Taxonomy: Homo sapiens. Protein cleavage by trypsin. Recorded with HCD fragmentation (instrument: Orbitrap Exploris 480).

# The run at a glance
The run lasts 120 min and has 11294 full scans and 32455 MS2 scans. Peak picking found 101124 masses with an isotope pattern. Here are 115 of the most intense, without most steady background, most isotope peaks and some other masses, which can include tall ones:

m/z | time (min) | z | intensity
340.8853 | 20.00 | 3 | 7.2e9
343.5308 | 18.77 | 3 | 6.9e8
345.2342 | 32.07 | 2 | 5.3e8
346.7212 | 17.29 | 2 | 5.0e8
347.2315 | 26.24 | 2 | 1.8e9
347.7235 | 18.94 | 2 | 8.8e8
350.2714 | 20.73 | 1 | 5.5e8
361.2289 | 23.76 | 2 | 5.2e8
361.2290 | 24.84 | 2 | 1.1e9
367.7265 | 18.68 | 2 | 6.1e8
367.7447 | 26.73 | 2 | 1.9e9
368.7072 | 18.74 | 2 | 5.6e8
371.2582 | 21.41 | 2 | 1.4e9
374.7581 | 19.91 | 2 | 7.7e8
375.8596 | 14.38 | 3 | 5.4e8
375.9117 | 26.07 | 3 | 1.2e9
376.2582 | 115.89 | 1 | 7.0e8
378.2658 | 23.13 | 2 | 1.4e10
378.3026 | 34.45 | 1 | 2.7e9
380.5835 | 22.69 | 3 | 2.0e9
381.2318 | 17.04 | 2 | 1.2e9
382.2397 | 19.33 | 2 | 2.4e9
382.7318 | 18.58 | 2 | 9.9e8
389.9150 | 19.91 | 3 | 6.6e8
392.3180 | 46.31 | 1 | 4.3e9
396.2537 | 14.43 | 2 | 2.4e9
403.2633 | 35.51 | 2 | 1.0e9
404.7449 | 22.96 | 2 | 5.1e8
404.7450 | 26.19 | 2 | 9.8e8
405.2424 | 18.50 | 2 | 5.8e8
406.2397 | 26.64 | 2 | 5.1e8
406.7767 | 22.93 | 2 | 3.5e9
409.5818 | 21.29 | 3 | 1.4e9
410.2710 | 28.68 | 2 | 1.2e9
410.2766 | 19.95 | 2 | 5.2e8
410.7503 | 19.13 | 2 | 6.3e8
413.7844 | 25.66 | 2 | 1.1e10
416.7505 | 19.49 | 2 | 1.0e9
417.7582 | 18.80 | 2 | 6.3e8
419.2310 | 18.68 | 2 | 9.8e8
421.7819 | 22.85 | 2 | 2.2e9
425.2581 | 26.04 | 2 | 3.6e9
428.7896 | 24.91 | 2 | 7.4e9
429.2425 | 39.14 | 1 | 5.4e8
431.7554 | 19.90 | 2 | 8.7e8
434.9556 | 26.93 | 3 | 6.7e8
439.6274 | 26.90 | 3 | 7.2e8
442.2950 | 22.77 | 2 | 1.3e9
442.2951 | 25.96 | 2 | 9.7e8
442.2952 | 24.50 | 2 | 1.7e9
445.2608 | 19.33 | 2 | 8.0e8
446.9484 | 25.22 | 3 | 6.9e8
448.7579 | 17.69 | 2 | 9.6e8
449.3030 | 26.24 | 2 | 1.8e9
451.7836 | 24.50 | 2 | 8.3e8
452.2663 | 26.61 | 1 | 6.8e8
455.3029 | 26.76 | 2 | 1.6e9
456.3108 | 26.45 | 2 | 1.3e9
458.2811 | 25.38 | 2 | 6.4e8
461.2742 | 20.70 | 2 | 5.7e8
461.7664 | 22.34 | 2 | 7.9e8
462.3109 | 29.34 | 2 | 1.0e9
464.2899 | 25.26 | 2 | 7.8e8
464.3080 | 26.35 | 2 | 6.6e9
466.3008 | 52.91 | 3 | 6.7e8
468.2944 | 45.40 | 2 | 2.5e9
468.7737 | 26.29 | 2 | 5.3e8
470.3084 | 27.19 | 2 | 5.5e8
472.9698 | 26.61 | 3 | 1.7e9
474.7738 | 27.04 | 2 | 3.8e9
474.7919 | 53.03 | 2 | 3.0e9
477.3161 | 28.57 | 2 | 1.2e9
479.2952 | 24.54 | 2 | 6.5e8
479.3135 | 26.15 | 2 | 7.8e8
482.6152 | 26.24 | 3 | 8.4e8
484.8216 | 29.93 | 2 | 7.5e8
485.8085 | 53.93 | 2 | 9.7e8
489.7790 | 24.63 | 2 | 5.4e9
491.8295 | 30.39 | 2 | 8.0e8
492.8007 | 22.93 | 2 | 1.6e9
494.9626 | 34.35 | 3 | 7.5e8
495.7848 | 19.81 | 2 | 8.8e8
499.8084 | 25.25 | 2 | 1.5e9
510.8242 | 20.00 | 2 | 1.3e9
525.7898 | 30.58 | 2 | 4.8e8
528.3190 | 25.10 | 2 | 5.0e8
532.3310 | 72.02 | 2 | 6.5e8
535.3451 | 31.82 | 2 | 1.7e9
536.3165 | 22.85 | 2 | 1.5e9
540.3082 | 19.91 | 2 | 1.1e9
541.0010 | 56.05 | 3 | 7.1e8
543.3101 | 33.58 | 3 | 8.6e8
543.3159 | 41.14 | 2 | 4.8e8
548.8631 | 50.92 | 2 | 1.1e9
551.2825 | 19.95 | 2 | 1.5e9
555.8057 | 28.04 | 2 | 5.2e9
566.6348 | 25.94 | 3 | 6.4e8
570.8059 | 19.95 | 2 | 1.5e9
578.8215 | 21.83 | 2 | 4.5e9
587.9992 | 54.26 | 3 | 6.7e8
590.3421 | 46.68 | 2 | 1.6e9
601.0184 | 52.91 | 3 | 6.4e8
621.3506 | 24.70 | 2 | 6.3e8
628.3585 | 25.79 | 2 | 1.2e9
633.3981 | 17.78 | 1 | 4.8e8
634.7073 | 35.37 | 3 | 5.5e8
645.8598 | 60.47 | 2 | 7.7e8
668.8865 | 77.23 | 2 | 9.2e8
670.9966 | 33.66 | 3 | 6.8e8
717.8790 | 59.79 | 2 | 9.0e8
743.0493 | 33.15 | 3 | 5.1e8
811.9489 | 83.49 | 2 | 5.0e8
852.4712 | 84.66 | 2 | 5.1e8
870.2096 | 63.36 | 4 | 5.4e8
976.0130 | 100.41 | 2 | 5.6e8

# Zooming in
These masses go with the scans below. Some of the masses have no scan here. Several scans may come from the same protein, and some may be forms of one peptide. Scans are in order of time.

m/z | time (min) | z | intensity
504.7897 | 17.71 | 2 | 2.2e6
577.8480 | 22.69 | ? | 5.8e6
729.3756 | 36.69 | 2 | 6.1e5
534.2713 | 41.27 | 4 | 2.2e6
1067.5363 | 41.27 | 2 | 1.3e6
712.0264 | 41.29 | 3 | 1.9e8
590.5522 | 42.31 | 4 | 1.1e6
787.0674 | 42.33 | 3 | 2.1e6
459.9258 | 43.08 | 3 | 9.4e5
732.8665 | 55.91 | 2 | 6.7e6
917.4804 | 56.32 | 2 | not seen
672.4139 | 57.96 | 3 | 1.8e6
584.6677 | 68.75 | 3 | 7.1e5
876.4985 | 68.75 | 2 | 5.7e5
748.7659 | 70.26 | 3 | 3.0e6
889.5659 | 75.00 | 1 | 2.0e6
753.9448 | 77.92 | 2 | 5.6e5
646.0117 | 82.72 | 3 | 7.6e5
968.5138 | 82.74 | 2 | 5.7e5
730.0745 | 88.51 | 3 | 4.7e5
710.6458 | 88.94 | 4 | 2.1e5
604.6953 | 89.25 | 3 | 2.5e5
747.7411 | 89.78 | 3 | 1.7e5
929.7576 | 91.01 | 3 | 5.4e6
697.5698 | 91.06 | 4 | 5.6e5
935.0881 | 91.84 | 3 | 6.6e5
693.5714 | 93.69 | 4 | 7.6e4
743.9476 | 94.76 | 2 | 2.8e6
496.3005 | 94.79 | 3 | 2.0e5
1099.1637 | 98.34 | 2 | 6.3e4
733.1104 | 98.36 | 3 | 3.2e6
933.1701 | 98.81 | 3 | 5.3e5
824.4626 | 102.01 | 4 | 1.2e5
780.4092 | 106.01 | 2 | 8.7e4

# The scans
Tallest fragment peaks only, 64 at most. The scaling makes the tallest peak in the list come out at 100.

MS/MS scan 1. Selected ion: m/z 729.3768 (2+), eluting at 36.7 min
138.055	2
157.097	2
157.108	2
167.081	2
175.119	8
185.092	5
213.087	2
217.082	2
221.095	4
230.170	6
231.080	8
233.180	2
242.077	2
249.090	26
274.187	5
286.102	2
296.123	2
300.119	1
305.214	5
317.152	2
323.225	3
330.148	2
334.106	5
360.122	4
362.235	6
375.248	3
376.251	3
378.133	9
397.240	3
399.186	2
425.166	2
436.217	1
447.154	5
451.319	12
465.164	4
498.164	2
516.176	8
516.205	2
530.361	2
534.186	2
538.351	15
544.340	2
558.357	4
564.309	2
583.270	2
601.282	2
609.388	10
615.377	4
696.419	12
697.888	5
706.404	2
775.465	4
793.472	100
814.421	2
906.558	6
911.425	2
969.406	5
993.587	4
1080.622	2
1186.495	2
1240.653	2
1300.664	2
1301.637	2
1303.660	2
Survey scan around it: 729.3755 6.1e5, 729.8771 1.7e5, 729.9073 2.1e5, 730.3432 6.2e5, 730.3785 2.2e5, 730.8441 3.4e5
Match: M[+15.9949]TESSLPSASK[+304.2071]
Confidence: very strong, 99%
Also possible: none close
Interpreted peaks:
m/z 185.092: b2-CH4SO
m/z 217.082: int. ES
m/z 221.095: a2
m/z 231.080: b2-H2O
m/z 249.090: b2
m/z 305.214: cleaved tag
m/z 360.122: b3-H2O
m/z 378.133: b3
m/z 397.240: y5^2+
m/z 447.154: b4-H2O
m/z 451.319: y1
m/z 465.164: b4
m/z 534.186: b5-H2O
m/z 538.351: y2
m/z 601.282: b6-CH4SO
m/z 609.388: y3
m/z 696.419: y4
m/z 775.465: y5-H2O
m/z 793.472: y5
m/z 906.558: y6
m/z 993.587: y7
m/z 1080.622: y8

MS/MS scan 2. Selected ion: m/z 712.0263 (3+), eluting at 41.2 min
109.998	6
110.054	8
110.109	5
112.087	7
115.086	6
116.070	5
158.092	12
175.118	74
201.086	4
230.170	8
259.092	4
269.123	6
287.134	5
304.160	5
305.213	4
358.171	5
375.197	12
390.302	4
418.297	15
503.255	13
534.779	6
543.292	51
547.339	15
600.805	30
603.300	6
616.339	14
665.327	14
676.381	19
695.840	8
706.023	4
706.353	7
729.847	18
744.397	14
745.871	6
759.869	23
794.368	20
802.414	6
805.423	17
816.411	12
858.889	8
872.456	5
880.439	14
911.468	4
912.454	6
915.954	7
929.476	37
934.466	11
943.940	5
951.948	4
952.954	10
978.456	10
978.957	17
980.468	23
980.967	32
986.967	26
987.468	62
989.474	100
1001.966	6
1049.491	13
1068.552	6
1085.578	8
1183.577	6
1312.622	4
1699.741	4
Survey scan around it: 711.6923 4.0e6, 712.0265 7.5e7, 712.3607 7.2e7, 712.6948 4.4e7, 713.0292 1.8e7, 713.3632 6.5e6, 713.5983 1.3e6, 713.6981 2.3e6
Match: [+304.2071]-LEEEEDRGQQLQAER
Confidence: very strong, 99%
Also possible: none close
Interpreted peaks:
m/z 112.087: immonium R-NH3
m/z 158.092: y1-NH3
m/z 175.118: y1
m/z 201.086: int. AE
m/z 259.092: int. EE
m/z 287.134: y2-NH3
m/z 304.160: y2
m/z 305.213: cleaved tag
m/z 358.171: y3-NH3
m/z 375.197: y3
m/z 390.302: a1
m/z 418.297: b1
m/z 503.255: y4
m/z 534.779: y9-NH3^2+
m/z 543.292: y9^2+
m/z 547.339: b2
m/z 600.805: y10^2+
m/z 603.300: b7^2+
m/z 616.339: y5
m/z 665.327: y11^2+
m/z 676.381: b3
m/z 695.840: b9^2+
m/z 706.023: precursor-H2O^3+
m/z 706.353: precursor-NH3^3+
m/z 729.847: y12^2+
m/z 744.397: y6
m/z 759.869: b10^2+
m/z 794.368: y13^2+
m/z 805.423: b4
m/z 816.411: b11^2+
m/z 858.889: y14^2+
m/z 872.456: y7
m/z 880.439: b12^2+
m/z 911.468: y8-H2O
m/z 912.454: y8-NH3
m/z 915.954: b13^2+
m/z 929.476: y8
m/z 934.466: b5
m/z 1049.491: b6
m/z 1068.552: y9-NH3
m/z 1085.578: y9
m/z 1183.577: y10-NH3
m/z 1312.622: y11-NH3
m/z 1699.741: y14-NH3

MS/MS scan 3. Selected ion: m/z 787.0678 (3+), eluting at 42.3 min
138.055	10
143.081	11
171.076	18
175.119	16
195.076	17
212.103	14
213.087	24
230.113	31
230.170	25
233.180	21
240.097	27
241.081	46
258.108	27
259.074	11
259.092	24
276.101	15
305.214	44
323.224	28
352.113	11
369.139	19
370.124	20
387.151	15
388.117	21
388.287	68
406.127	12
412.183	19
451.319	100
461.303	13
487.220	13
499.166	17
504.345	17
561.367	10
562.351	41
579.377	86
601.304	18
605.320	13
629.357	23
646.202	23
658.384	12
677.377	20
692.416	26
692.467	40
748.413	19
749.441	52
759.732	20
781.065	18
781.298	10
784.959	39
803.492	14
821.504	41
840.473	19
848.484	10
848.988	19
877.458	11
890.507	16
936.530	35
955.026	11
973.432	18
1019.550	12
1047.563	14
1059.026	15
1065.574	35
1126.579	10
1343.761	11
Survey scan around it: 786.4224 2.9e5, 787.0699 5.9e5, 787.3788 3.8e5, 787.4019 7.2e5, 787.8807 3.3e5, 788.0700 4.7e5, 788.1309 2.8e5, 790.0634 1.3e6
Match: QEEEM[+15.9949]QAK[+304.2071]EDELQK[+304.2071]
Confidence: very strong, 99%
Also possible: none close
Interpreted peaks:
m/z 230.113: a2
m/z 240.097: b2-H2O
m/z 241.081: b2-NH3
m/z 258.108: b2
m/z 259.092: int. EE
m/z 276.101: int. M[+15.9949]Q
m/z 305.214: cleaved tag
m/z 369.139: b3-H2O
m/z 370.124: b3-NH3
m/z 387.151: b3
m/z 388.117: int. EEM[+15.9949]-H2O
m/z 406.127: int. EEM[+15.9949]
m/z 451.319: y1
m/z 499.166: b4-NH3
m/z 504.345: int. AK[+304.2071]
m/z 561.367: y2-H2O
m/z 562.351: y2-NH3
m/z 579.377: y2
m/z 646.202: b5-NH3
m/z 677.377: int. K[+304.2071]ED
m/z 692.467: y3
m/z 748.413: int. AK[+304.2071]ED
m/z 749.441: y7^2+
m/z 781.065: precursor-H2O^3+
m/z 784.959: y8^2+
m/z 803.492: y4-H2O
m/z 821.504: y4
m/z 840.473: y9-NH3^2+
m/z 848.988: y9^2+
m/z 936.530: y5
m/z 1047.563: y6-H2O
m/z 1065.574: y6

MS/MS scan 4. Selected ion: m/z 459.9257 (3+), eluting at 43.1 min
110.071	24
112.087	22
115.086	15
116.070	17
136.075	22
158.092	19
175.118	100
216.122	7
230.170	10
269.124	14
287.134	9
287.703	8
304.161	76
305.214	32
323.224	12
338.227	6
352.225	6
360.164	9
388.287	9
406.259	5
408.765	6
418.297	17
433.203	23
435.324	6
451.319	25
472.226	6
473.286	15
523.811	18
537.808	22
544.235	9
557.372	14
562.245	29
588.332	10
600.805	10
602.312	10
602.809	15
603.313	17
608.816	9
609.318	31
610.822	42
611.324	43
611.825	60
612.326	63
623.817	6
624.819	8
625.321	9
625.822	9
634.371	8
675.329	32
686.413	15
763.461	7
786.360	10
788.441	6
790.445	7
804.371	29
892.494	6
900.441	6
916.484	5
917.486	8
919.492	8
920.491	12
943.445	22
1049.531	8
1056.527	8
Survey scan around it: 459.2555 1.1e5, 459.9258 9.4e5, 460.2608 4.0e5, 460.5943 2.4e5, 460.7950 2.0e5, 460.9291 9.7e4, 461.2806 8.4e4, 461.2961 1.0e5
Match: [+304.2071]-LRQ[+0.9840]LEEER
Confidence: very strong, 99%
Also possible: none close
Interpreted peaks:
m/z 112.087: immonium R-NH3
m/z 158.092: y1-NH3
m/z 175.118: y1
m/z 287.134: y2-NH3
m/z 287.703: b2^2+
m/z 304.161: y2
m/z 305.214: cleaved tag
m/z 352.225: b3^2+
m/z 408.765: b4^2+
m/z 418.297: b1
m/z 433.203: y3
m/z 472.226: y7-NH3^2+
m/z 473.286: b5^2+
m/z 537.808: b6^2+
m/z 544.235: y4-H2O
m/z 557.372: b2-NH3
m/z 562.245: y4
m/z 675.329: y5
m/z 686.413: b3-NH3
m/z 786.360: y6-H2O
m/z 804.371: y6
m/z 943.445: y7-NH3

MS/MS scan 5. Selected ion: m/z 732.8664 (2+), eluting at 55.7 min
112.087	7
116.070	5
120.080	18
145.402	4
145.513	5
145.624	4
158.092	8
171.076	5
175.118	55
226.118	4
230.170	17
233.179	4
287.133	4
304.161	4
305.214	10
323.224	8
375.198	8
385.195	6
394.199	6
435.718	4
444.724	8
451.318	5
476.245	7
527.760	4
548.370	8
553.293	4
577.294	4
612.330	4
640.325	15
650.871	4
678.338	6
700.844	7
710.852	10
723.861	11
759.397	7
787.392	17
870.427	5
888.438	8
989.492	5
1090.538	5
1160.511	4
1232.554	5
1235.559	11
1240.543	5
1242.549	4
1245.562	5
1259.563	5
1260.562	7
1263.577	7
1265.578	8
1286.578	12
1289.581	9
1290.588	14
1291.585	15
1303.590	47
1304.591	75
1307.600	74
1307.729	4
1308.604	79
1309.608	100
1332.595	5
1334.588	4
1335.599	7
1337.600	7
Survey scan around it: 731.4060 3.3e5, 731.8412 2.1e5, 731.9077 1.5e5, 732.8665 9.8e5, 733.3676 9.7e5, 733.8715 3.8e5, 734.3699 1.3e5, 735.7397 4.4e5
Match: [+304.2071]-GYN[+0.9840]FTTTAER
Confidence: strong, 90%
Also possible: none close
Interpreted peaks:
m/z 112.087: immonium R-NH3
m/z 120.080: immonium F
m/z 158.092: y1-NH3
m/z 175.118: y1
m/z 287.133: y2-NH3
m/z 304.161: y2
m/z 305.214: cleaved tag
m/z 375.198: y3
m/z 476.245: y4
m/z 577.294: y5
m/z 612.330: a3
m/z 640.325: b3
m/z 678.338: y6
m/z 723.861: precursor-H2O^2+
m/z 759.397: a4
m/z 787.392: b4
m/z 870.427: b5-H2O
m/z 888.438: b5
m/z 989.492: b6
m/z 1090.538: b7

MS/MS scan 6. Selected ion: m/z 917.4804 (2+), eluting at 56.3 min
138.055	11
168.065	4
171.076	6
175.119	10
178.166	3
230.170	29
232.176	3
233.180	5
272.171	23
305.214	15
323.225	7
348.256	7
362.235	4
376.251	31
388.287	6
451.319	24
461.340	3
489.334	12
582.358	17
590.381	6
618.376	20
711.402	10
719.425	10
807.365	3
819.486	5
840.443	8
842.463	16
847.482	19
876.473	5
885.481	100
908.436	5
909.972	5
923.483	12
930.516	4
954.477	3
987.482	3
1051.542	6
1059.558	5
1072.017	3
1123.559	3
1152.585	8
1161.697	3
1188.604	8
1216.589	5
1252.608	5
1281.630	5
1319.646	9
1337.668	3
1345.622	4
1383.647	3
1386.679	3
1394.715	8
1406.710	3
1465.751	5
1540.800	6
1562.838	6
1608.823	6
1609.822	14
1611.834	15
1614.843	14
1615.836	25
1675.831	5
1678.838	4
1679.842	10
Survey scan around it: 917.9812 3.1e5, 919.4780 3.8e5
Match: [+304.2071]-ALETQM[+15.9949]EEMK[+304.2071]
Confidence: very strong, 99%
Also possible: none close
Interpreted peaks:
m/z 305.214: cleaved tag
m/z 348.256: a1
m/z 376.251: b1
m/z 451.319: y1
m/z 461.340: a2
m/z 489.334: b2
m/z 582.358: y2
m/z 590.381: a3
m/z 618.376: b3
m/z 711.402: y3
m/z 719.425: b4
m/z 819.486: a5
m/z 840.443: y4
m/z 847.482: b5
m/z 885.481: precursor-CH4SO^2+
m/z 923.483: y5-CH4SO
m/z 930.516: b6-CH4SO
m/z 987.482: y5
m/z 1051.542: y6-CH4SO
m/z 1059.558: b7-CH4SO
m/z 1123.559: b7
m/z 1152.585: y7-CH4SO
m/z 1188.604: b8-CH4SO
m/z 1216.589: y7
m/z 1252.608: b8
m/z 1281.630: y8-CH4SO
m/z 1319.646: b9-CH4SO
m/z 1345.622: y8
m/z 1383.647: b9
m/z 1394.715: y9-CH4SO

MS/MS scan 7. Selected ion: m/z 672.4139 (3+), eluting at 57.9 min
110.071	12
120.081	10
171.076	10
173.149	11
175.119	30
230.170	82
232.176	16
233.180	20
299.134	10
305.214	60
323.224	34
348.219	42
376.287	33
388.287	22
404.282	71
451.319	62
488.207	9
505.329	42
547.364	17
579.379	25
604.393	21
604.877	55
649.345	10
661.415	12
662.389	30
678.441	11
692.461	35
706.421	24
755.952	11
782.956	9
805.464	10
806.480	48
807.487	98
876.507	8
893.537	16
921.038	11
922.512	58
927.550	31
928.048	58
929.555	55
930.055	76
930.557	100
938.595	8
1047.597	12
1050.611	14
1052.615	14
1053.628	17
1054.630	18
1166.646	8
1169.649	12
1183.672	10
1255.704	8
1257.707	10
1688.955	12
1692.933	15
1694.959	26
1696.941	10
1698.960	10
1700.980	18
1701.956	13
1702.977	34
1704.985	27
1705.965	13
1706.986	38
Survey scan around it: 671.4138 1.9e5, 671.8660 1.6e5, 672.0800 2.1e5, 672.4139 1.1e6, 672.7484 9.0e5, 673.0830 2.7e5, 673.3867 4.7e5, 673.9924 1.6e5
Match: [+304.2071]-VTVGK[+304.2071]DDIQK[+304.2071]
Confidence: very strong, 99%
Also possible: none close
Interpreted peaks:
m/z 305.214: cleaved tag
m/z 376.287: a1
m/z 404.282: b1
m/z 451.319: y1
m/z 505.329: b2
m/z 547.364: b5^2+
m/z 579.379: y2
m/z 604.393: b3
m/z 604.877: b6^2+
m/z 661.415: b4
m/z 662.389: b7^2+
m/z 692.461: y3
m/z 706.421: y7^2+
m/z 755.952: y8^2+
m/z 782.956: b9^2+
m/z 806.480: y9^2+
m/z 807.487: y4
m/z 922.512: y5

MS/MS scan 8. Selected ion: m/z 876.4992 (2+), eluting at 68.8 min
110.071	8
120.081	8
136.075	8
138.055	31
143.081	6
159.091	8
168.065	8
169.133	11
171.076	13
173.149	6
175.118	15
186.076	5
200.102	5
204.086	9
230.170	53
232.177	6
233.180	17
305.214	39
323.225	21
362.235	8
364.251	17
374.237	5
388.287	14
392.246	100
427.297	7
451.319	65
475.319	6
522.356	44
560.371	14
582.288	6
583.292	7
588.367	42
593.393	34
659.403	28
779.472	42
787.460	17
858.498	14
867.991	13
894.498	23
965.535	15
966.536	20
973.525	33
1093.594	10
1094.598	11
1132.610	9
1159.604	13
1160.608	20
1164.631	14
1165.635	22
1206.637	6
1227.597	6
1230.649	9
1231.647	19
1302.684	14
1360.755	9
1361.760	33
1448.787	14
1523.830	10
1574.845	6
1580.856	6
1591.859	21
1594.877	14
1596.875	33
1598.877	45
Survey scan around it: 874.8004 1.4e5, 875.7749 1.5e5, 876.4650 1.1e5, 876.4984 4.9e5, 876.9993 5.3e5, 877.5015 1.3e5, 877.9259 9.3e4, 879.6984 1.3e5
Match: [+304.2071]-SPVAQADWAAK[+304.2071]
Confidence: very strong, 99%
Also possible: none close
Interpreted peaks:
m/z 143.081: int. AA
m/z 159.091: immonium W
m/z 200.102: int. AQ
m/z 305.214: cleaved tag
m/z 364.251: a1
m/z 392.246: b1
m/z 451.319: y1
m/z 522.356: y2
m/z 560.371: a3
m/z 582.288: int. PVAQAD
m/z 588.367: b3
m/z 593.393: y3
m/z 659.403: b4
m/z 779.472: y4
m/z 787.460: b5
m/z 858.498: b6
m/z 867.991: precursor-NH3^2+
m/z 894.498: y5
m/z 965.535: y6
m/z 973.525: b7
m/z 1093.594: y7
m/z 1094.598: y7 M+1
m/z 1159.604: b8
m/z 1164.631: y8
m/z 1230.649: b9
m/z 1360.755: y10

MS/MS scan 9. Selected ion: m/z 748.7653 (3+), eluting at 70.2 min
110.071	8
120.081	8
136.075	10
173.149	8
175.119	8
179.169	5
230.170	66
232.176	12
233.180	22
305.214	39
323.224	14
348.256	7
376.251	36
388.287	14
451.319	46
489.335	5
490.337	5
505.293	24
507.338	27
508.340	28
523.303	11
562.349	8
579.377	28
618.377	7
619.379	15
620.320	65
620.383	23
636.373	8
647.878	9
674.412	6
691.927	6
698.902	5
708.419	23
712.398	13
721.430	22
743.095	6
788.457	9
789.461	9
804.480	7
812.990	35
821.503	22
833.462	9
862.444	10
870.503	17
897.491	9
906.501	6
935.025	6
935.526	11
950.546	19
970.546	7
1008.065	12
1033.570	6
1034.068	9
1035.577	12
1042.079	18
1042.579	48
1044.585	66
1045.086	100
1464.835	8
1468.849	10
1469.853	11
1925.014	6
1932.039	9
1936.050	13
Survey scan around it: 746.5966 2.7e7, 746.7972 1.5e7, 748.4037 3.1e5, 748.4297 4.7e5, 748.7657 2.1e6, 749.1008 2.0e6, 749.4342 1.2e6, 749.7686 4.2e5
Match: [+304.2071]-AEN[+0.9840]ELK[+304.2071]ELEQK[+304.2071]
Confidence: very strong, 99%
Also possible: none close
Interpreted peaks:
m/z 305.214: cleaved tag
m/z 348.256: a1
m/z 376.251: b1
m/z 451.319: y1
m/z 505.293: b2
m/z 562.349: y2-NH3
m/z 579.377: y2
m/z 620.320: b3
m/z 647.878: b6^2+
m/z 691.927: y6^2+
m/z 708.419: y3
m/z 712.398: b7^2+
m/z 743.095: precursor-NH3^3+
m/z 804.480: y4-NH3
m/z 812.990: y8^2+
m/z 821.503: y4
m/z 833.462: b9^2+
m/z 862.444: b5
m/z 870.503: y9^2+
m/z 897.491: b10^2+
m/z 935.025: y10^2+
m/z 935.526: y10^2+ M+1
m/z 950.546: y5

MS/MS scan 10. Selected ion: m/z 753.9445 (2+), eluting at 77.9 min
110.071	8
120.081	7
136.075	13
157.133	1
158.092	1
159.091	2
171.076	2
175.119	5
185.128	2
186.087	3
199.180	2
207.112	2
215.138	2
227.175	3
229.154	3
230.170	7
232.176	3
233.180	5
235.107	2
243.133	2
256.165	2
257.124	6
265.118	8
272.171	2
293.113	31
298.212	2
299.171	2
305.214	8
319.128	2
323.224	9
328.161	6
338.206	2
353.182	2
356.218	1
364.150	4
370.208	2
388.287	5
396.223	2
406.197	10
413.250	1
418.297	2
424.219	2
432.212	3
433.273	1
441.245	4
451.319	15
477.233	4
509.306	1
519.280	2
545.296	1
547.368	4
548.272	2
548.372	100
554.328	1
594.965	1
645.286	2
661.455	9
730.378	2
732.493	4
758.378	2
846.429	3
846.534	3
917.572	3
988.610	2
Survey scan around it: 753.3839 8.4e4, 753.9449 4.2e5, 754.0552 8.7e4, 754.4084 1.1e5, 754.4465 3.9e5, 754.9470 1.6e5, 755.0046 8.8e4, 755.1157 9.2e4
Match: YEILAANAIPK[+304.2071]
Confidence: very strong, 99%
Also possible: none close
Interpreted peaks:
m/z 136.075: immonium Y
m/z 157.133: int. LA-CO
m/z 158.092: int. AN-CO
m/z 185.128: int. LA
m/z 186.087: int. AN
m/z 199.180: int. IL-CO
m/z 215.138: int. EI-CO
m/z 227.175: int. IL
m/z 243.133: int. EI
m/z 256.165: int. LAA
m/z 257.124: int. AAN
m/z 265.118: a2
m/z 293.113: b2
m/z 298.212: int. ILA
m/z 299.171: int. NAI
m/z 305.214: cleaved tag
m/z 328.161: int. AANA
m/z 338.206: int. EIL-H2O
m/z 356.218: int. EIL
m/z 370.208: int. LAAN
m/z 396.223: int. NAIP
m/z 406.197: b3
m/z 451.319: y1
m/z 519.280: b4
m/z 548.372: y2
m/z 661.455: y3
m/z 732.493: y4
m/z 846.429: b8
m/z 846.534: y5
m/z 917.572: y6
m/z 988.610: y7

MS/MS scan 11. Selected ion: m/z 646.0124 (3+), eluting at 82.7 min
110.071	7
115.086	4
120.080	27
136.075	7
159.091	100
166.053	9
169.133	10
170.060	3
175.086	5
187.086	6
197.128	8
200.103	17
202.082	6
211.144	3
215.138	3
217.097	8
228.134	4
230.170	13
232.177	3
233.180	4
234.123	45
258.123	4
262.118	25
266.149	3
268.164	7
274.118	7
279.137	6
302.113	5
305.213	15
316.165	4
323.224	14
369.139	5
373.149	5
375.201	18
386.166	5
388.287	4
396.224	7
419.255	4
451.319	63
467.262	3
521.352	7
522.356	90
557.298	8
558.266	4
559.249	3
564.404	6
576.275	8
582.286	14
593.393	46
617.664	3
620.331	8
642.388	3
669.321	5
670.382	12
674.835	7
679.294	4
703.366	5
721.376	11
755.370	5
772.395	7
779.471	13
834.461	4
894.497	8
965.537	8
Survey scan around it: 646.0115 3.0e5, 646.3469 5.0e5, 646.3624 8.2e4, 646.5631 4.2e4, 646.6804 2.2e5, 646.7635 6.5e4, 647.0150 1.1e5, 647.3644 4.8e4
Relative to scan 8, this peptide measures about 184.03 Da heavier. The peaks in common include that scan's y1, y2, y3, y4, y5 and y6. Shifted by that mass: that scan's b1 to 576.275 (b5 here), b3 to 772.395 (b7 here).
Match: NFINSPVAQADWAAK[+304.2071]
Confidence: very strong, 99%
Also possible: none close
Interpreted peaks:
m/z 120.080: immonium F
m/z 159.091: immonium W
m/z 169.133: int. PV-CO
m/z 197.128: int. PV
m/z 200.103: int. AQ
m/z 202.082: int. NS
m/z 228.134: int. IN
m/z 234.123: a2
m/z 258.123: int. WA
m/z 262.118: b2
m/z 268.164: int. PVA
m/z 274.118: int. DW-CO
m/z 302.113: int. DW
m/z 305.213: cleaved tag
m/z 373.149: int. ADW
m/z 375.201: b3
m/z 386.166: int. AQAD
m/z 396.224: int. PVAQ
m/z 451.319: y1
m/z 467.262: int. PVAQA
m/z 522.356: y2
m/z 558.266: b5-H2O
m/z 559.249: b5-NH3
m/z 576.275: b5
m/z 582.286: int. PVAQAD
m/z 593.393: y3
m/z 755.370: b7-NH3
m/z 772.395: b7
m/z 779.471: y4
m/z 894.497: y5
m/z 965.537: y6

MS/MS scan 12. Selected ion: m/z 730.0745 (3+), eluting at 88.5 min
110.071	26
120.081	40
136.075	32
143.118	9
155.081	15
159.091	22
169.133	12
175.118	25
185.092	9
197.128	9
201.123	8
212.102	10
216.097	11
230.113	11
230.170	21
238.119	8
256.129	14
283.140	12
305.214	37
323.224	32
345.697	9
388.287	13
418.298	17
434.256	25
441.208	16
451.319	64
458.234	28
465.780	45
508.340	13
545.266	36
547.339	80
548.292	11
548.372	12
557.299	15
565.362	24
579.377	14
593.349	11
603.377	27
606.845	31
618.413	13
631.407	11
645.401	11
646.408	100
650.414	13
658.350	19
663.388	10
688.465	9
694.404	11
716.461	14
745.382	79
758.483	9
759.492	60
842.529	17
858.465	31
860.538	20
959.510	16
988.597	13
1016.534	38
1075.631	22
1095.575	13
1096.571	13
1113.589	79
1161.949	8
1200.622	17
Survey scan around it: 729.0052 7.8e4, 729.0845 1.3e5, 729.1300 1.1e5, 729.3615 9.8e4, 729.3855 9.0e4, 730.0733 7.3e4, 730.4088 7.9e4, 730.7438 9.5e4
Match: not identified

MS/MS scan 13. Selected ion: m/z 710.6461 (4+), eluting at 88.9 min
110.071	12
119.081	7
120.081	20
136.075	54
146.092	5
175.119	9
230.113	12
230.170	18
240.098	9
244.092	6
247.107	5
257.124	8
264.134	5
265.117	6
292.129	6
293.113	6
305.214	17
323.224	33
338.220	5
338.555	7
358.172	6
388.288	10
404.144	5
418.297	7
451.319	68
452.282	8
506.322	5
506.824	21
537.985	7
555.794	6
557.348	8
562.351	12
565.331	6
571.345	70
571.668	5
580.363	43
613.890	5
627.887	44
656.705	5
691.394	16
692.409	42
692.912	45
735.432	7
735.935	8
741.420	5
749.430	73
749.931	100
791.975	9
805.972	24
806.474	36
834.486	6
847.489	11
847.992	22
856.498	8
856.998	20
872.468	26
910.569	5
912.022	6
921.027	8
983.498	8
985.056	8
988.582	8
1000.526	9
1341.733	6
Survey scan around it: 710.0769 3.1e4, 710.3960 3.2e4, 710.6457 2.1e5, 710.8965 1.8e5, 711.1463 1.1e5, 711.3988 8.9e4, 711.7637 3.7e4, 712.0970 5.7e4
Match: [+304.2071]-FQK[+304.2071]EIENLTQQYEEK[+304.2071]
Confidence: very strong, 99%
Also possible: none close
Interpreted peaks:
m/z 120.081: immonium F
m/z 136.075: immonium Y
m/z 230.113: int. TQ
m/z 244.092: int. EN
m/z 257.124: int. QQ
m/z 264.134: int. QY-CO
m/z 265.117: int. YE-CO
m/z 292.129: int. QY
m/z 293.113: int. YE
m/z 305.214: cleaved tag
m/z 358.172: int. TQQ
m/z 451.319: y1
m/z 452.282: b1
m/z 506.824: b3^2+
m/z 555.794: y6-H2O^2+
m/z 562.351: y2-H2O
m/z 571.345: b4^2+
m/z 580.363: y2
m/z 627.887: b5^2+
m/z 691.394: y3-H2O
m/z 692.409: b6^2+
m/z 692.912: b6^2+ M+1
m/z 749.430: b7^2+
m/z 749.931: b7^2+ M+1
m/z 805.972: b8^2+
m/z 806.474: b8^2+ M+1
m/z 847.489: b9-H2O^2+
m/z 847.992: b9-H2O^2+ M+1
m/z 856.498: b9^2+
m/z 872.468: y4
m/z 983.498: y5-NH3
m/z 1000.526: y5

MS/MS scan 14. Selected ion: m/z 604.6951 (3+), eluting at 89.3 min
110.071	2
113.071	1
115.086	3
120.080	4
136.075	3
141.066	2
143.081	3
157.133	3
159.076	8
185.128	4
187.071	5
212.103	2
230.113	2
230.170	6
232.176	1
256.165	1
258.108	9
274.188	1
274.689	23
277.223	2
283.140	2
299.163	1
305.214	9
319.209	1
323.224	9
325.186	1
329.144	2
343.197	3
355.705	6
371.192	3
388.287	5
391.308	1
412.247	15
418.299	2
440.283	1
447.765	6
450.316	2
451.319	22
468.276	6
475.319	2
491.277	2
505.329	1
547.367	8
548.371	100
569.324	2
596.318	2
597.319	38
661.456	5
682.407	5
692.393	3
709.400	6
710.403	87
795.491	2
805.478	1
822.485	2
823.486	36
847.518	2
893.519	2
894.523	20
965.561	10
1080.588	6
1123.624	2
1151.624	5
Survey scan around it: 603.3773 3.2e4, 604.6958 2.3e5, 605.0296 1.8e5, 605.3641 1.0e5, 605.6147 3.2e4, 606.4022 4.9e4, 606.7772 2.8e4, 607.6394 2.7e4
Compared with scan 10, this peptide measures about 305.19 Da heavier. The peaks in common include that scan's y1, y2 and y3. Shifted by that mass: that scan's b8 to 1151.624.
Match: [+304.2071]-YEILAAN[+0.9840]AIPK[+304.2071]
Confidence: very strong, 99%
Also possible: none close
Interpreted peaks:
m/z 115.086: int. AA-CO
m/z 136.075: immonium Y
m/z 143.081: int. AA
m/z 157.133: int. LA-CO
m/z 159.076: int. AN[+0.9840]-CO
m/z 185.128: int. LA
m/z 187.071: int. AN[+0.9840]
m/z 256.165: int. LAA
m/z 258.108: int. AAN[+0.9840]
m/z 274.689: y2^2+
m/z 305.214: cleaved tag
m/z 329.144: int. AAN[+0.9840]A
m/z 371.192: int. LAAN[+0.9840]
m/z 440.283: a1
m/z 451.319: y1
m/z 468.276: b1
m/z 548.371: y2
m/z 569.324: a2
m/z 597.319: b2
m/z 661.456: y3
m/z 682.407: a3
m/z 692.393: b3-H2O
m/z 710.403: b3
m/z 795.491: a4
m/z 805.478: b4-H2O
m/z 823.486: b4
m/z 847.518: y5
m/z 894.523: b5
m/z 965.561: b6
m/z 1080.588: b7
m/z 1123.624: a8
m/z 1151.624: b8

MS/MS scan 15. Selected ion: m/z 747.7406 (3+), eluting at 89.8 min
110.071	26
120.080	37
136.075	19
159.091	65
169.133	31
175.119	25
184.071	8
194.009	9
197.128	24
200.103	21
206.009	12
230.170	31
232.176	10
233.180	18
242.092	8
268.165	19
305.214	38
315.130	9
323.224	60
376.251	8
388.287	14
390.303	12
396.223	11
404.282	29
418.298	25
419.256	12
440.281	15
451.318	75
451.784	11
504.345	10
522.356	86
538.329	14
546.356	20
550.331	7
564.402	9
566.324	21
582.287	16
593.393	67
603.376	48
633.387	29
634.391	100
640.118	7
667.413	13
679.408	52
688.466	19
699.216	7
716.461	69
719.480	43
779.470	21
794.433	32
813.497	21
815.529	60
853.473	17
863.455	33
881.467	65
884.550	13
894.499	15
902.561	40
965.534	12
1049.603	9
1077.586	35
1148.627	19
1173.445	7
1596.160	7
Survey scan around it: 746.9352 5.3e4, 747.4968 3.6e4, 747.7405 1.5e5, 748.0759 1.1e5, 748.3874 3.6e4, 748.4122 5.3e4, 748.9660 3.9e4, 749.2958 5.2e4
Relative to scan 11, the neutral mass is about 305.18 Da heavier. Shared peaks include that scan's y1, y2, y3, y4, y5 and y6. Moved by the same mass: that scan's b5 to 881.467, b7 to 1077.586.
Match: [+304.2071]-NFIN[+0.9840]SPVAQADWAAK[+304.2071]
Confidence: very strong, 99%
Also possible: none close
Interpreted peaks:
m/z 120.080: immonium F
m/z 159.091: immonium W
m/z 268.165: int. PVA
m/z 305.214: cleaved tag
m/z 315.130: int. QAD
m/z 396.223: int. PVAQ
m/z 419.256: b1
m/z 451.318: y1
m/z 504.345: y2-H2O
m/z 522.356: y2
m/z 538.329: a2
m/z 566.324: b2
m/z 582.287: int. PVAQAD
m/z 593.393: y3
m/z 679.408: b3
m/z 779.470: y4
m/z 794.433: b4
m/z 853.473: a5
m/z 863.455: b5-H2O
m/z 881.467: b5
m/z 894.499: y5
m/z 965.534: y6
m/z 1077.586: b7
m/z 1148.627: b8

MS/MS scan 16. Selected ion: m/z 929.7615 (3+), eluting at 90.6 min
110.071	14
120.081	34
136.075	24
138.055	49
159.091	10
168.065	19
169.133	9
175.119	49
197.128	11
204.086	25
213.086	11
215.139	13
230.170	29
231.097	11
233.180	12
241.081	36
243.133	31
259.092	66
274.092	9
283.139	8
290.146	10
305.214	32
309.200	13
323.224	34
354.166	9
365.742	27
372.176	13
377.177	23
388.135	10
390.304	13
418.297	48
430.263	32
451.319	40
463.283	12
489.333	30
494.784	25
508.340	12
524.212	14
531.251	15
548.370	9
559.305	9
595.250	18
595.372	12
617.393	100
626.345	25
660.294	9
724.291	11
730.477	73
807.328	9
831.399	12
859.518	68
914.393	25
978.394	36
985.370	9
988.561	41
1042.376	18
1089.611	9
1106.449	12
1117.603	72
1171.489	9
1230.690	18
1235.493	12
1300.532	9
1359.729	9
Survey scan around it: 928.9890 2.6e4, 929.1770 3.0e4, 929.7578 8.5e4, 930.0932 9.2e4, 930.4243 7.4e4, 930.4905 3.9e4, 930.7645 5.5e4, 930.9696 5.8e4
Match: [+304.2071]-IAQLEEELEEEQGNM[+15.9949]EAM[+15.9949]SDR
Confidence: strong, 90%
Also possible: none close
Interpreted peaks:
m/z 175.119: y1
m/z 215.139: int. LE-CO
m/z 231.097: int. EE-CO
m/z 241.081: int. EE-H2O
m/z 243.133: int. LE
m/z 259.092: int. EE
m/z 290.146: y2
m/z 305.214: cleaved tag
m/z 354.166: int. LEE-H2O
m/z 372.176: int. LEE
m/z 377.177: y3
m/z 388.135: int. EEE
m/z 390.304: a1
m/z 418.297: b1
m/z 489.333: b2
m/z 524.212: y4
m/z 531.251: y5-CH4SO
m/z 595.250: y5
m/z 617.393: b3
m/z 660.294: y6-CH4SO
m/z 724.291: y6
m/z 730.477: b4
m/z 807.328: y7-CH4SO
m/z 859.518: b5
m/z 978.394: y9-CH4SO
m/z 985.370: y8
m/z 988.561: b6
m/z 1089.611: a7
m/z 1106.449: y10-CH4SO
m/z 1117.603: b7
m/z 1230.690: b8
m/z 1235.493: y11-CH4SO
m/z 1359.729: b9

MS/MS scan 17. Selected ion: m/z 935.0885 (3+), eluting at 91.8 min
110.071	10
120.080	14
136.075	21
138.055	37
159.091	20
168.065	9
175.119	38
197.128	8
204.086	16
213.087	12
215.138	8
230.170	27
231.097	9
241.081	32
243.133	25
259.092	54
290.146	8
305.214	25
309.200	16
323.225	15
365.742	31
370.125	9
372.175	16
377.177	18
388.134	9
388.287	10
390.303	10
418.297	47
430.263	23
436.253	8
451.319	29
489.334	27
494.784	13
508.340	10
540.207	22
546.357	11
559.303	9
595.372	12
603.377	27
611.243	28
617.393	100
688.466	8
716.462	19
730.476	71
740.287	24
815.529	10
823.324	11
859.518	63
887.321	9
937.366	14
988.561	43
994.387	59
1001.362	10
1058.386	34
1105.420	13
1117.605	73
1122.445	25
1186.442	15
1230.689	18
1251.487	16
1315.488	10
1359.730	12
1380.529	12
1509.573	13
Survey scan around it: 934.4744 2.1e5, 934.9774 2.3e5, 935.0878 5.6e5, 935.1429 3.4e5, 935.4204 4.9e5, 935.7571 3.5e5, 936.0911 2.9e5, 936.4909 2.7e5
Compared with scan 16, the neutral mass is about 15.98 Da heavier. Recurring here: that scan's b5, b6, b7, b8, b9, y1, y2 and y3. Shifted by that mass: that scan's y5 to 611.243, y6 to 740.287, y8 to 1001.362.
Match: [+304.2071]-IAQLEEELEEEQGNM[+15.9949]EAM[+31.9898]SDR
Confidence: strong, 90%
Also possible: none close
Interpreted peaks:
m/z 175.119: y1
m/z 215.138: int. LE-CO
m/z 231.097: int. EE-CO
m/z 241.081: int. EE-H2O
m/z 243.133: int. LE
m/z 259.092: int. EE
m/z 290.146: y2
m/z 305.214: cleaved tag
m/z 370.125: int. EEE-H2O
m/z 372.175: int. LEE
m/z 377.177: y3
m/z 388.134: int. EEE
m/z 390.303: a1
m/z 418.297: b1
m/z 489.334: b2
m/z 540.207: y4
m/z 611.243: y5
m/z 617.393: b3
m/z 730.476: b4
m/z 740.287: y6
m/z 823.324: y7-CH4SO
m/z 859.518: b5
m/z 887.321: y7
m/z 937.366: y8-CH4SO
m/z 988.561: b6
m/z 994.387: y9-CH4SO
m/z 1001.362: y8
m/z 1058.386: y9
m/z 1117.605: b7
m/z 1122.445: y10-CH4SO
m/z 1186.442: y10
m/z 1230.689: b8
m/z 1251.487: y11-CH4SO
m/z 1315.488: y11
m/z 1359.730: b9
m/z 1380.529: y12-CH4SO
m/z 1509.573: y13-CH4SO

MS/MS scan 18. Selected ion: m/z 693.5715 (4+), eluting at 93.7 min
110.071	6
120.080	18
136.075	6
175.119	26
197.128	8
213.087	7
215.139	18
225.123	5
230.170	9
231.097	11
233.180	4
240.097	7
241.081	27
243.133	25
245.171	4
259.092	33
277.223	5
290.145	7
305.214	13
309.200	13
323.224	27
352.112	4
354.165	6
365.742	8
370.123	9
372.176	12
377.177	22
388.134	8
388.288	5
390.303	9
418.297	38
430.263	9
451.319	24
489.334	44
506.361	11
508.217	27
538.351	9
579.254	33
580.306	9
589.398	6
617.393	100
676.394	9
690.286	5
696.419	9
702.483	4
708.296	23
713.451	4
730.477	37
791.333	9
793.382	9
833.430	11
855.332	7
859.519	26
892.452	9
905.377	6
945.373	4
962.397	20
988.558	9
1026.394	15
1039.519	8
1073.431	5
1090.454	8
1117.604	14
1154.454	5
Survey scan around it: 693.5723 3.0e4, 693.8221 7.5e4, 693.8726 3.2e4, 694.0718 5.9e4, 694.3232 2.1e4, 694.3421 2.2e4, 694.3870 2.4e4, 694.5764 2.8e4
Compared with scan 16, the neutral mass is about 16.01 Da lighter. Recurring here: that scan's b3, b4, b5, b6, b7, y1, y2 and y3. Moved by the same mass: scan 16's y4 to 508.217, y5 to 579.254, y6 to 708.296.
Match: [+304.2071]-IAQLEEELEEEQGNM[+15.9949]EAMSDR
Confidence: very strong, 99%
Also possible: none close
Interpreted peaks:
m/z 175.119: y1
m/z 215.139: int. LE-CO
m/z 225.123: int. LE-H2O
m/z 231.097: int. EE-CO
m/z 241.081: int. EE-H2O
m/z 243.133: int. LE
m/z 259.092: int. EE
m/z 290.145: y2
m/z 305.214: cleaved tag
m/z 354.165: int. LEE-H2O
m/z 370.123: int. EEE-H2O
m/z 372.176: int. LEE
m/z 377.177: y3
m/z 388.134: int. EEE
m/z 390.303: a1
m/z 418.297: b1
m/z 489.334: b2
m/z 508.217: y4
m/z 579.254: y5
m/z 589.398: a3
m/z 617.393: b3
m/z 690.286: y6-H2O
m/z 702.483: a4
m/z 708.296: y6
m/z 713.451: b4-NH3
m/z 730.477: b4
m/z 791.333: y7-CH4SO
m/z 855.332: y7
m/z 859.519: b5
m/z 905.377: y8-CH4SO
m/z 962.397: y9-CH4SO
m/z 988.558: b6
m/z 1026.394: y9
m/z 1090.454: y10-CH4SO
m/z 1117.604: b7
m/z 1154.454: y10

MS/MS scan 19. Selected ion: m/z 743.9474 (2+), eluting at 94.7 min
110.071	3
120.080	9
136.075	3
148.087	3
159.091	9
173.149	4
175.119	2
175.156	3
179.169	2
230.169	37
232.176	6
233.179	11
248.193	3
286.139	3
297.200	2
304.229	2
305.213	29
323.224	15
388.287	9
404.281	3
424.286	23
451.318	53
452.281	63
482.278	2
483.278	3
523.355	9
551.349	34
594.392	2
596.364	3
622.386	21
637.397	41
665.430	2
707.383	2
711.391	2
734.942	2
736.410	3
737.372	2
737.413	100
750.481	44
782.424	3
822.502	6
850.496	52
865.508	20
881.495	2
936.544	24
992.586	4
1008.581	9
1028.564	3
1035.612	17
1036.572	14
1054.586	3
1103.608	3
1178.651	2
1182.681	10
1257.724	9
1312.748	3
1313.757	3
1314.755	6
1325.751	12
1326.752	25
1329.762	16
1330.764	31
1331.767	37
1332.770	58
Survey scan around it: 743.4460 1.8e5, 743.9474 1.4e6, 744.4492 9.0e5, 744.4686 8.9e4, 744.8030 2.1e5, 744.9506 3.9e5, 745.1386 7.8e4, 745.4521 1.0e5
Match: [+304.2071]-FVADLWK[+304.2071]
Confidence: very strong, 99%
Also possible: none close
Interpreted peaks:
m/z 120.080: immonium F
m/z 159.091: immonium W
m/z 286.139: int. VAD
m/z 305.213: cleaved tag
m/z 424.286: a1
m/z 451.318: y1
m/z 452.281: b1
m/z 523.355: a2
m/z 551.349: b2
m/z 594.392: a3
m/z 622.386: b3
m/z 637.397: y2
m/z 734.942: precursor-H2O^2+
m/z 737.413: b4
m/z 750.481: y3
m/z 822.502: a5
m/z 850.496: b5
m/z 865.508: y4
m/z 936.544: y5
m/z 1008.581: a6
m/z 1035.612: y6
m/z 1036.572: b6

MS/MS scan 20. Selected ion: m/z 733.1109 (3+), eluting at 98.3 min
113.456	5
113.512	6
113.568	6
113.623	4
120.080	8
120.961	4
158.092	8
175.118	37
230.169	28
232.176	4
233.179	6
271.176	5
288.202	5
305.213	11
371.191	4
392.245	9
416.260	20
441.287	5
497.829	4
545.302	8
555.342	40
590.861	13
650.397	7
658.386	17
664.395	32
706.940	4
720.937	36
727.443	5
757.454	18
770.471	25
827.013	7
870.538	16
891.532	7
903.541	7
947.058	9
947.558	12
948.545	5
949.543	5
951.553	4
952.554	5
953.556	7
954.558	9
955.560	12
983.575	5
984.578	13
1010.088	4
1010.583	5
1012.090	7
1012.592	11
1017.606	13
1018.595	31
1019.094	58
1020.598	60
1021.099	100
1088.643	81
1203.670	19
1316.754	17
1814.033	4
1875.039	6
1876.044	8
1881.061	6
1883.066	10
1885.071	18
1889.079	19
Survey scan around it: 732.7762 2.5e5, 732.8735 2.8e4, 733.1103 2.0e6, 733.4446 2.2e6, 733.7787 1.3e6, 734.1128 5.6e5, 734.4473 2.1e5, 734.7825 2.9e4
Match: [+304.2071]-SGK[+304.2071]LDAFLVLEQLR
Confidence: very strong, 99%
Also possible: none close
Interpreted peaks:
m/z 120.080: immonium F
m/z 158.092: y1-NH3
m/z 175.118: y1
m/z 271.176: y2-NH3
m/z 288.202: y2
m/z 305.213: cleaved tag
m/z 371.191: int. LEQ
m/z 392.245: b1
m/z 416.260: y3
m/z 441.287: b3^2+
m/z 497.829: b4^2+
m/z 545.302: y4
m/z 555.342: b5^2+
m/z 590.861: b6^2+
m/z 658.386: y5
m/z 664.395: b7^2+
m/z 720.937: b8^2+
m/z 757.454: y6
m/z 770.471: b9^2+
m/z 827.013: b10^2+
m/z 870.538: y7
m/z 891.532: b11^2+
m/z 903.541: y13^2+
m/z 947.058: b12-NH3^2+
m/z 947.558: b12-NH3^2+ M+1
m/z 955.560: b12^2+
m/z 1017.606: y8
m/z 1088.643: y9
m/z 1203.670: y10
m/z 1316.754: y11

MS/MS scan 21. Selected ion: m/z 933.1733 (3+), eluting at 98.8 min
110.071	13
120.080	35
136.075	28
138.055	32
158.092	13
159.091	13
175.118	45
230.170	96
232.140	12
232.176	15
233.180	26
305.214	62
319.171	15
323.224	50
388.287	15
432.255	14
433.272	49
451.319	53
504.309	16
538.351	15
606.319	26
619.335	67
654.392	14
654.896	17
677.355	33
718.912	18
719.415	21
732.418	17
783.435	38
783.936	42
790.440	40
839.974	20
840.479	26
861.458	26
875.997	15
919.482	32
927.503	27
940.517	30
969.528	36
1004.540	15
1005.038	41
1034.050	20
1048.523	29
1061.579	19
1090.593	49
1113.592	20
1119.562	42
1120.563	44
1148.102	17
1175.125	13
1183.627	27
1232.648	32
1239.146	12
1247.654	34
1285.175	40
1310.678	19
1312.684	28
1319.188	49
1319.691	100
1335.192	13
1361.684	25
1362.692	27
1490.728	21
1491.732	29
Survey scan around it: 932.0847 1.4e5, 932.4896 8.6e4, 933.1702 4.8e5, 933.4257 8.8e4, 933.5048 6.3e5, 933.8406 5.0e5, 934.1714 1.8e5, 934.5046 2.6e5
Match: [+304.2071]-QADLE[+14.0157]K[+304.2071]EELAEELASSLSGR
Confidence: moderate, 80%
Also possible: [+304.2071]-QADLEK[+304.2071]E[+14.0157]ELAEELASSLSGR (very weak, 10%)
Interpreted peaks (top candidate):
m/z 158.092: y1-NH3
m/z 175.118: y1
m/z 232.140: y2
m/z 305.214: cleaved tag
m/z 319.171: y3
m/z 432.255: y4
m/z 433.272: b1
m/z 504.309: b2
m/z 606.319: y6
m/z 619.335: b3
m/z 654.392: b6^2+
m/z 654.896: b6^2+ M+1
m/z 677.355: y7
m/z 718.912: b7^2+
m/z 719.415: b7^2+ M+1
m/z 732.418: b4
m/z 783.435: b8^2+
m/z 783.936: b8^2+ M+1
m/z 790.440: y8
m/z 839.974: b9^2+
m/z 840.479: b9^2+ M+1
m/z 919.482: y9
m/z 927.503: precursor-NH3^3+
m/z 1004.540: b12^2+
m/z 1048.523: y10
m/z 1119.562: y11
m/z 1120.563: y11 M+1
m/z 1175.125: b16-NH3^2+
m/z 1183.627: b16^2+
m/z 1232.648: y12
m/z 1361.684: y13
m/z 1362.692: y13 M+1
m/z 1490.728: y14
m/z 1491.732: y14 M+1

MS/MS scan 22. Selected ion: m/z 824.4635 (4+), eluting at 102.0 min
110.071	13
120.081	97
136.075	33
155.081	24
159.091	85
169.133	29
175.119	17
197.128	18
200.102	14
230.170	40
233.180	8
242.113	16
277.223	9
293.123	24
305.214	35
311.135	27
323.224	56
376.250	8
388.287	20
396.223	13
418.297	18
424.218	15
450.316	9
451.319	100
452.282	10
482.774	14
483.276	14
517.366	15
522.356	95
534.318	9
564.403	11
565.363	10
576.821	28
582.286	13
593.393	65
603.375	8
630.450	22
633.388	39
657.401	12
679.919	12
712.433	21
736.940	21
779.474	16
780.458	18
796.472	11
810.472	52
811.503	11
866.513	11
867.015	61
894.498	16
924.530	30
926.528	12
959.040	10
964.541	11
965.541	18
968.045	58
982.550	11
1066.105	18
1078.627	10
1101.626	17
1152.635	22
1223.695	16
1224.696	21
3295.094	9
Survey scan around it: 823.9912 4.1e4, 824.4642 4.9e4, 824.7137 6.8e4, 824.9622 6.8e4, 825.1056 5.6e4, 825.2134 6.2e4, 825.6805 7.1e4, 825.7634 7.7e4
Relative to scan 15, the neutral mass is about 1053.62 Da heavier. Shared peaks include that scan's y1, y2, y3, y4, y5 and y6.
Match: [+304.2071]-FLFVDK[+304.2071]NFIN[+0.9840]SPVAQADWAAK[+304.2071]
Confidence: very strong, 98%
Also possible: none close
Interpreted peaks:
m/z 120.081: immonium F
m/z 159.091: immonium W
m/z 169.133: int. PV-CO
m/z 197.128: int. PV
m/z 200.102: int. AQ
m/z 305.214: cleaved tag
m/z 396.223: int. PVAQ
m/z 451.319: y1
m/z 452.282: b1
m/z 483.276: y6^2+
m/z 522.356: y2
m/z 565.363: b2
m/z 582.286: int. PVAQAD
m/z 593.393: y3
m/z 679.919: b6^2+
m/z 712.433: b3
m/z 736.940: b7^2+
m/z 779.474: y4
m/z 810.472: b8^2+
m/z 811.503: b4
m/z 867.015: b9^2+
m/z 894.498: y5
m/z 924.530: b10^2+
m/z 926.528: b5
m/z 959.040: b11-H2O^2+
m/z 965.541: y6
m/z 968.045: b11^2+
m/z 1066.105: b13^2+
m/z 1101.626: b14^2+

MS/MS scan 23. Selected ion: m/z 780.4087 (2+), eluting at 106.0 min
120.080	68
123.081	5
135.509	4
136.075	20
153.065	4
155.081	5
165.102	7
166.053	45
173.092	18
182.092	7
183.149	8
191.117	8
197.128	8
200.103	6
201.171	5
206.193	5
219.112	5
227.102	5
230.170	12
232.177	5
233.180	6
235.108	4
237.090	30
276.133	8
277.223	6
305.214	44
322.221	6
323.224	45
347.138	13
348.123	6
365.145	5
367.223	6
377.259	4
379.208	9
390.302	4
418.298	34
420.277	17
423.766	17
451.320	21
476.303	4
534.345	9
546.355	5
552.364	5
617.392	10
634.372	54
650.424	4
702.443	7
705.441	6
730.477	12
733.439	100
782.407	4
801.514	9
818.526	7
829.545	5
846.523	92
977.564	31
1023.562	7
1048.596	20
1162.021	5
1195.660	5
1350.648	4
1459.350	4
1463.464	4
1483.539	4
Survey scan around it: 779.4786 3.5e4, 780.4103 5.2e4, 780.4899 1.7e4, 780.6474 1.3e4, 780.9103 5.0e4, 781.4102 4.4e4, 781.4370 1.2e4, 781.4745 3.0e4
Match: [+304.2071]-ITDVIMAFQAM[+15.9949]
Confidence: very strong, 99%
Also possible: none close
Interpreted peaks:
m/z 120.080: immonium F
m/z 166.053: y1
m/z 173.092: y2-CH4SO
m/z 191.117: int. AF-CO
m/z 200.103: int. QA
m/z 219.112: int. AF
m/z 237.090: y2
m/z 276.133: int. FQ
m/z 305.214: cleaved tag
m/z 347.138: y3-H2O
m/z 348.123: y3-NH3
m/z 365.145: y3
m/z 390.302: a1
m/z 418.298: b1
m/z 634.372: b3
m/z 705.441: a4
m/z 733.439: b4
m/z 818.526: a5
m/z 846.523: b5
m/z 977.564: b6
m/z 1048.596: b7
m/z 1195.660: b8

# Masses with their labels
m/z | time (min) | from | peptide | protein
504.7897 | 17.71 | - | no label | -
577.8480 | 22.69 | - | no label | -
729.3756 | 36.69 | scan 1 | M[+15.9949]TESSLPSASK[+304.2071] | MYH11
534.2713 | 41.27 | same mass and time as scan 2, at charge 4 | [+304.2071]-LEEEEDRGQQLQAER | MYH11
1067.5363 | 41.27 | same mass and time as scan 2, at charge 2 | [+304.2071]-LEEEEDRGQQLQAER | MYH11
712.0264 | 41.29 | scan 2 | [+304.2071]-LEEEEDRGQQLQAER | MYH11
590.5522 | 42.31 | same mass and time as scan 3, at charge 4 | QEEEM[+15.9949]QAK[+304.2071]EDELQK[+304.2071] | MYH11
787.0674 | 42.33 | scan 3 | QEEEM[+15.9949]QAK[+304.2071]EDELQK[+304.2071] | MYH11
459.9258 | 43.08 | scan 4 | [+304.2071]-LRQ[+0.9840]LEEER | MYH11
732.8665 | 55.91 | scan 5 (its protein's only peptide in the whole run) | [+304.2071]-GYN[+0.9840]FTTTAER | ACTBL2 (rests on one peptide)
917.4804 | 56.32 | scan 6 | [+304.2071]-ALETQM[+15.9949]EEMK[+304.2071] | MYH11
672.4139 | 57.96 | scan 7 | [+304.2071]-VTVGK[+304.2071]DDIQK[+304.2071] | MYH11
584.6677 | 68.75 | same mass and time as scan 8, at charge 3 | [+304.2071]-SPVAQADWAAK[+304.2071] | MYH11
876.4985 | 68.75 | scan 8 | [+304.2071]-SPVAQADWAAK[+304.2071] | MYH11
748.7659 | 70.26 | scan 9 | [+304.2071]-AEN[+0.9840]ELK[+304.2071]ELEQK[+304.2071] | MYH11
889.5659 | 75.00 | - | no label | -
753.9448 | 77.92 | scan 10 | YEILAANAIPK[+304.2071] | MYH11
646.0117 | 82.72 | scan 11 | NFINSPVAQADWAAK[+304.2071] | MYH11
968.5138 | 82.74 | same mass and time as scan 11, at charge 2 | NFINSPVAQADWAAK[+304.2071] | MYH11
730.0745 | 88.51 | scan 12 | no label | -
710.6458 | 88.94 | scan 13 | [+304.2071]-FQK[+304.2071]EIENLTQQYEEK[+304.2071] | MYH11
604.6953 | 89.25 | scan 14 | [+304.2071]-YEILAAN[+0.9840]AIPK[+304.2071] | MYH11
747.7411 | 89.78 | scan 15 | [+304.2071]-NFIN[+0.9840]SPVAQADWAAK[+304.2071] | MYH11
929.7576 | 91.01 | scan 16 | [+304.2071]-IAQLEEELEEEQGNM[+15.9949]EAM[+15.9949]SDR | MYH11
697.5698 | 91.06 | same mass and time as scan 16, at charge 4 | [+304.2071]-IAQLEEELEEEQGNM[+15.9949]EAM[+15.9949]SDR | MYH11
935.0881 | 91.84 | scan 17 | [+304.2071]-IAQLEEELEEEQGNM[+15.9949]EAM[+31.9898]SDR | MYH11
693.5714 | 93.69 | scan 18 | [+304.2071]-IAQLEEELEEEQGNM[+15.9949]EAMSDR | MYH11
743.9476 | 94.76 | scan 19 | [+304.2071]-FVADLWK[+304.2071] | MYH11
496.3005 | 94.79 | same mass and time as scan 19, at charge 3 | [+304.2071]-FVADLWK[+304.2071] | MYH11
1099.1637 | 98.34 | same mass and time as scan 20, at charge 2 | [+304.2071]-SGK[+304.2071]LDAFLVLEQLR | MYH11
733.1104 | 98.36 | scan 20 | [+304.2071]-SGK[+304.2071]LDAFLVLEQLR | MYH11
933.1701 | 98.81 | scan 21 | [+304.2071]-QADLE[+14.0157]K[+304.2071]EELAEELASSLSGR (site uncertain) | MYH11
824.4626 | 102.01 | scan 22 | [+304.2071]-FLFVDK[+304.2071]NFIN[+0.9840]SPVAQADWAAK[+304.2071] | MYH11
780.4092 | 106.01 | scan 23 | [+304.2071]-ITDVIMAFQAM[+15.9949] | MYH11

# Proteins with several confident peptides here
- Scans 1, 2, 3, 4, 6, 7, 8, 9, 10, 11, 13, 14, 15, 16, 17, 18, 19, 20, 21, 22 and 23: 17 peptides of Myosin-11 (MYH11, P35749). These scans cover residues 13-33, 69-78, 614-620, 634-644, 687-700, 728-738, 786-796, 850-863, 871-881, 931-945, 1338-1345, 1397-1411, 1536-1545, 1705-1724 and 1738-1758 of its 1972 residues.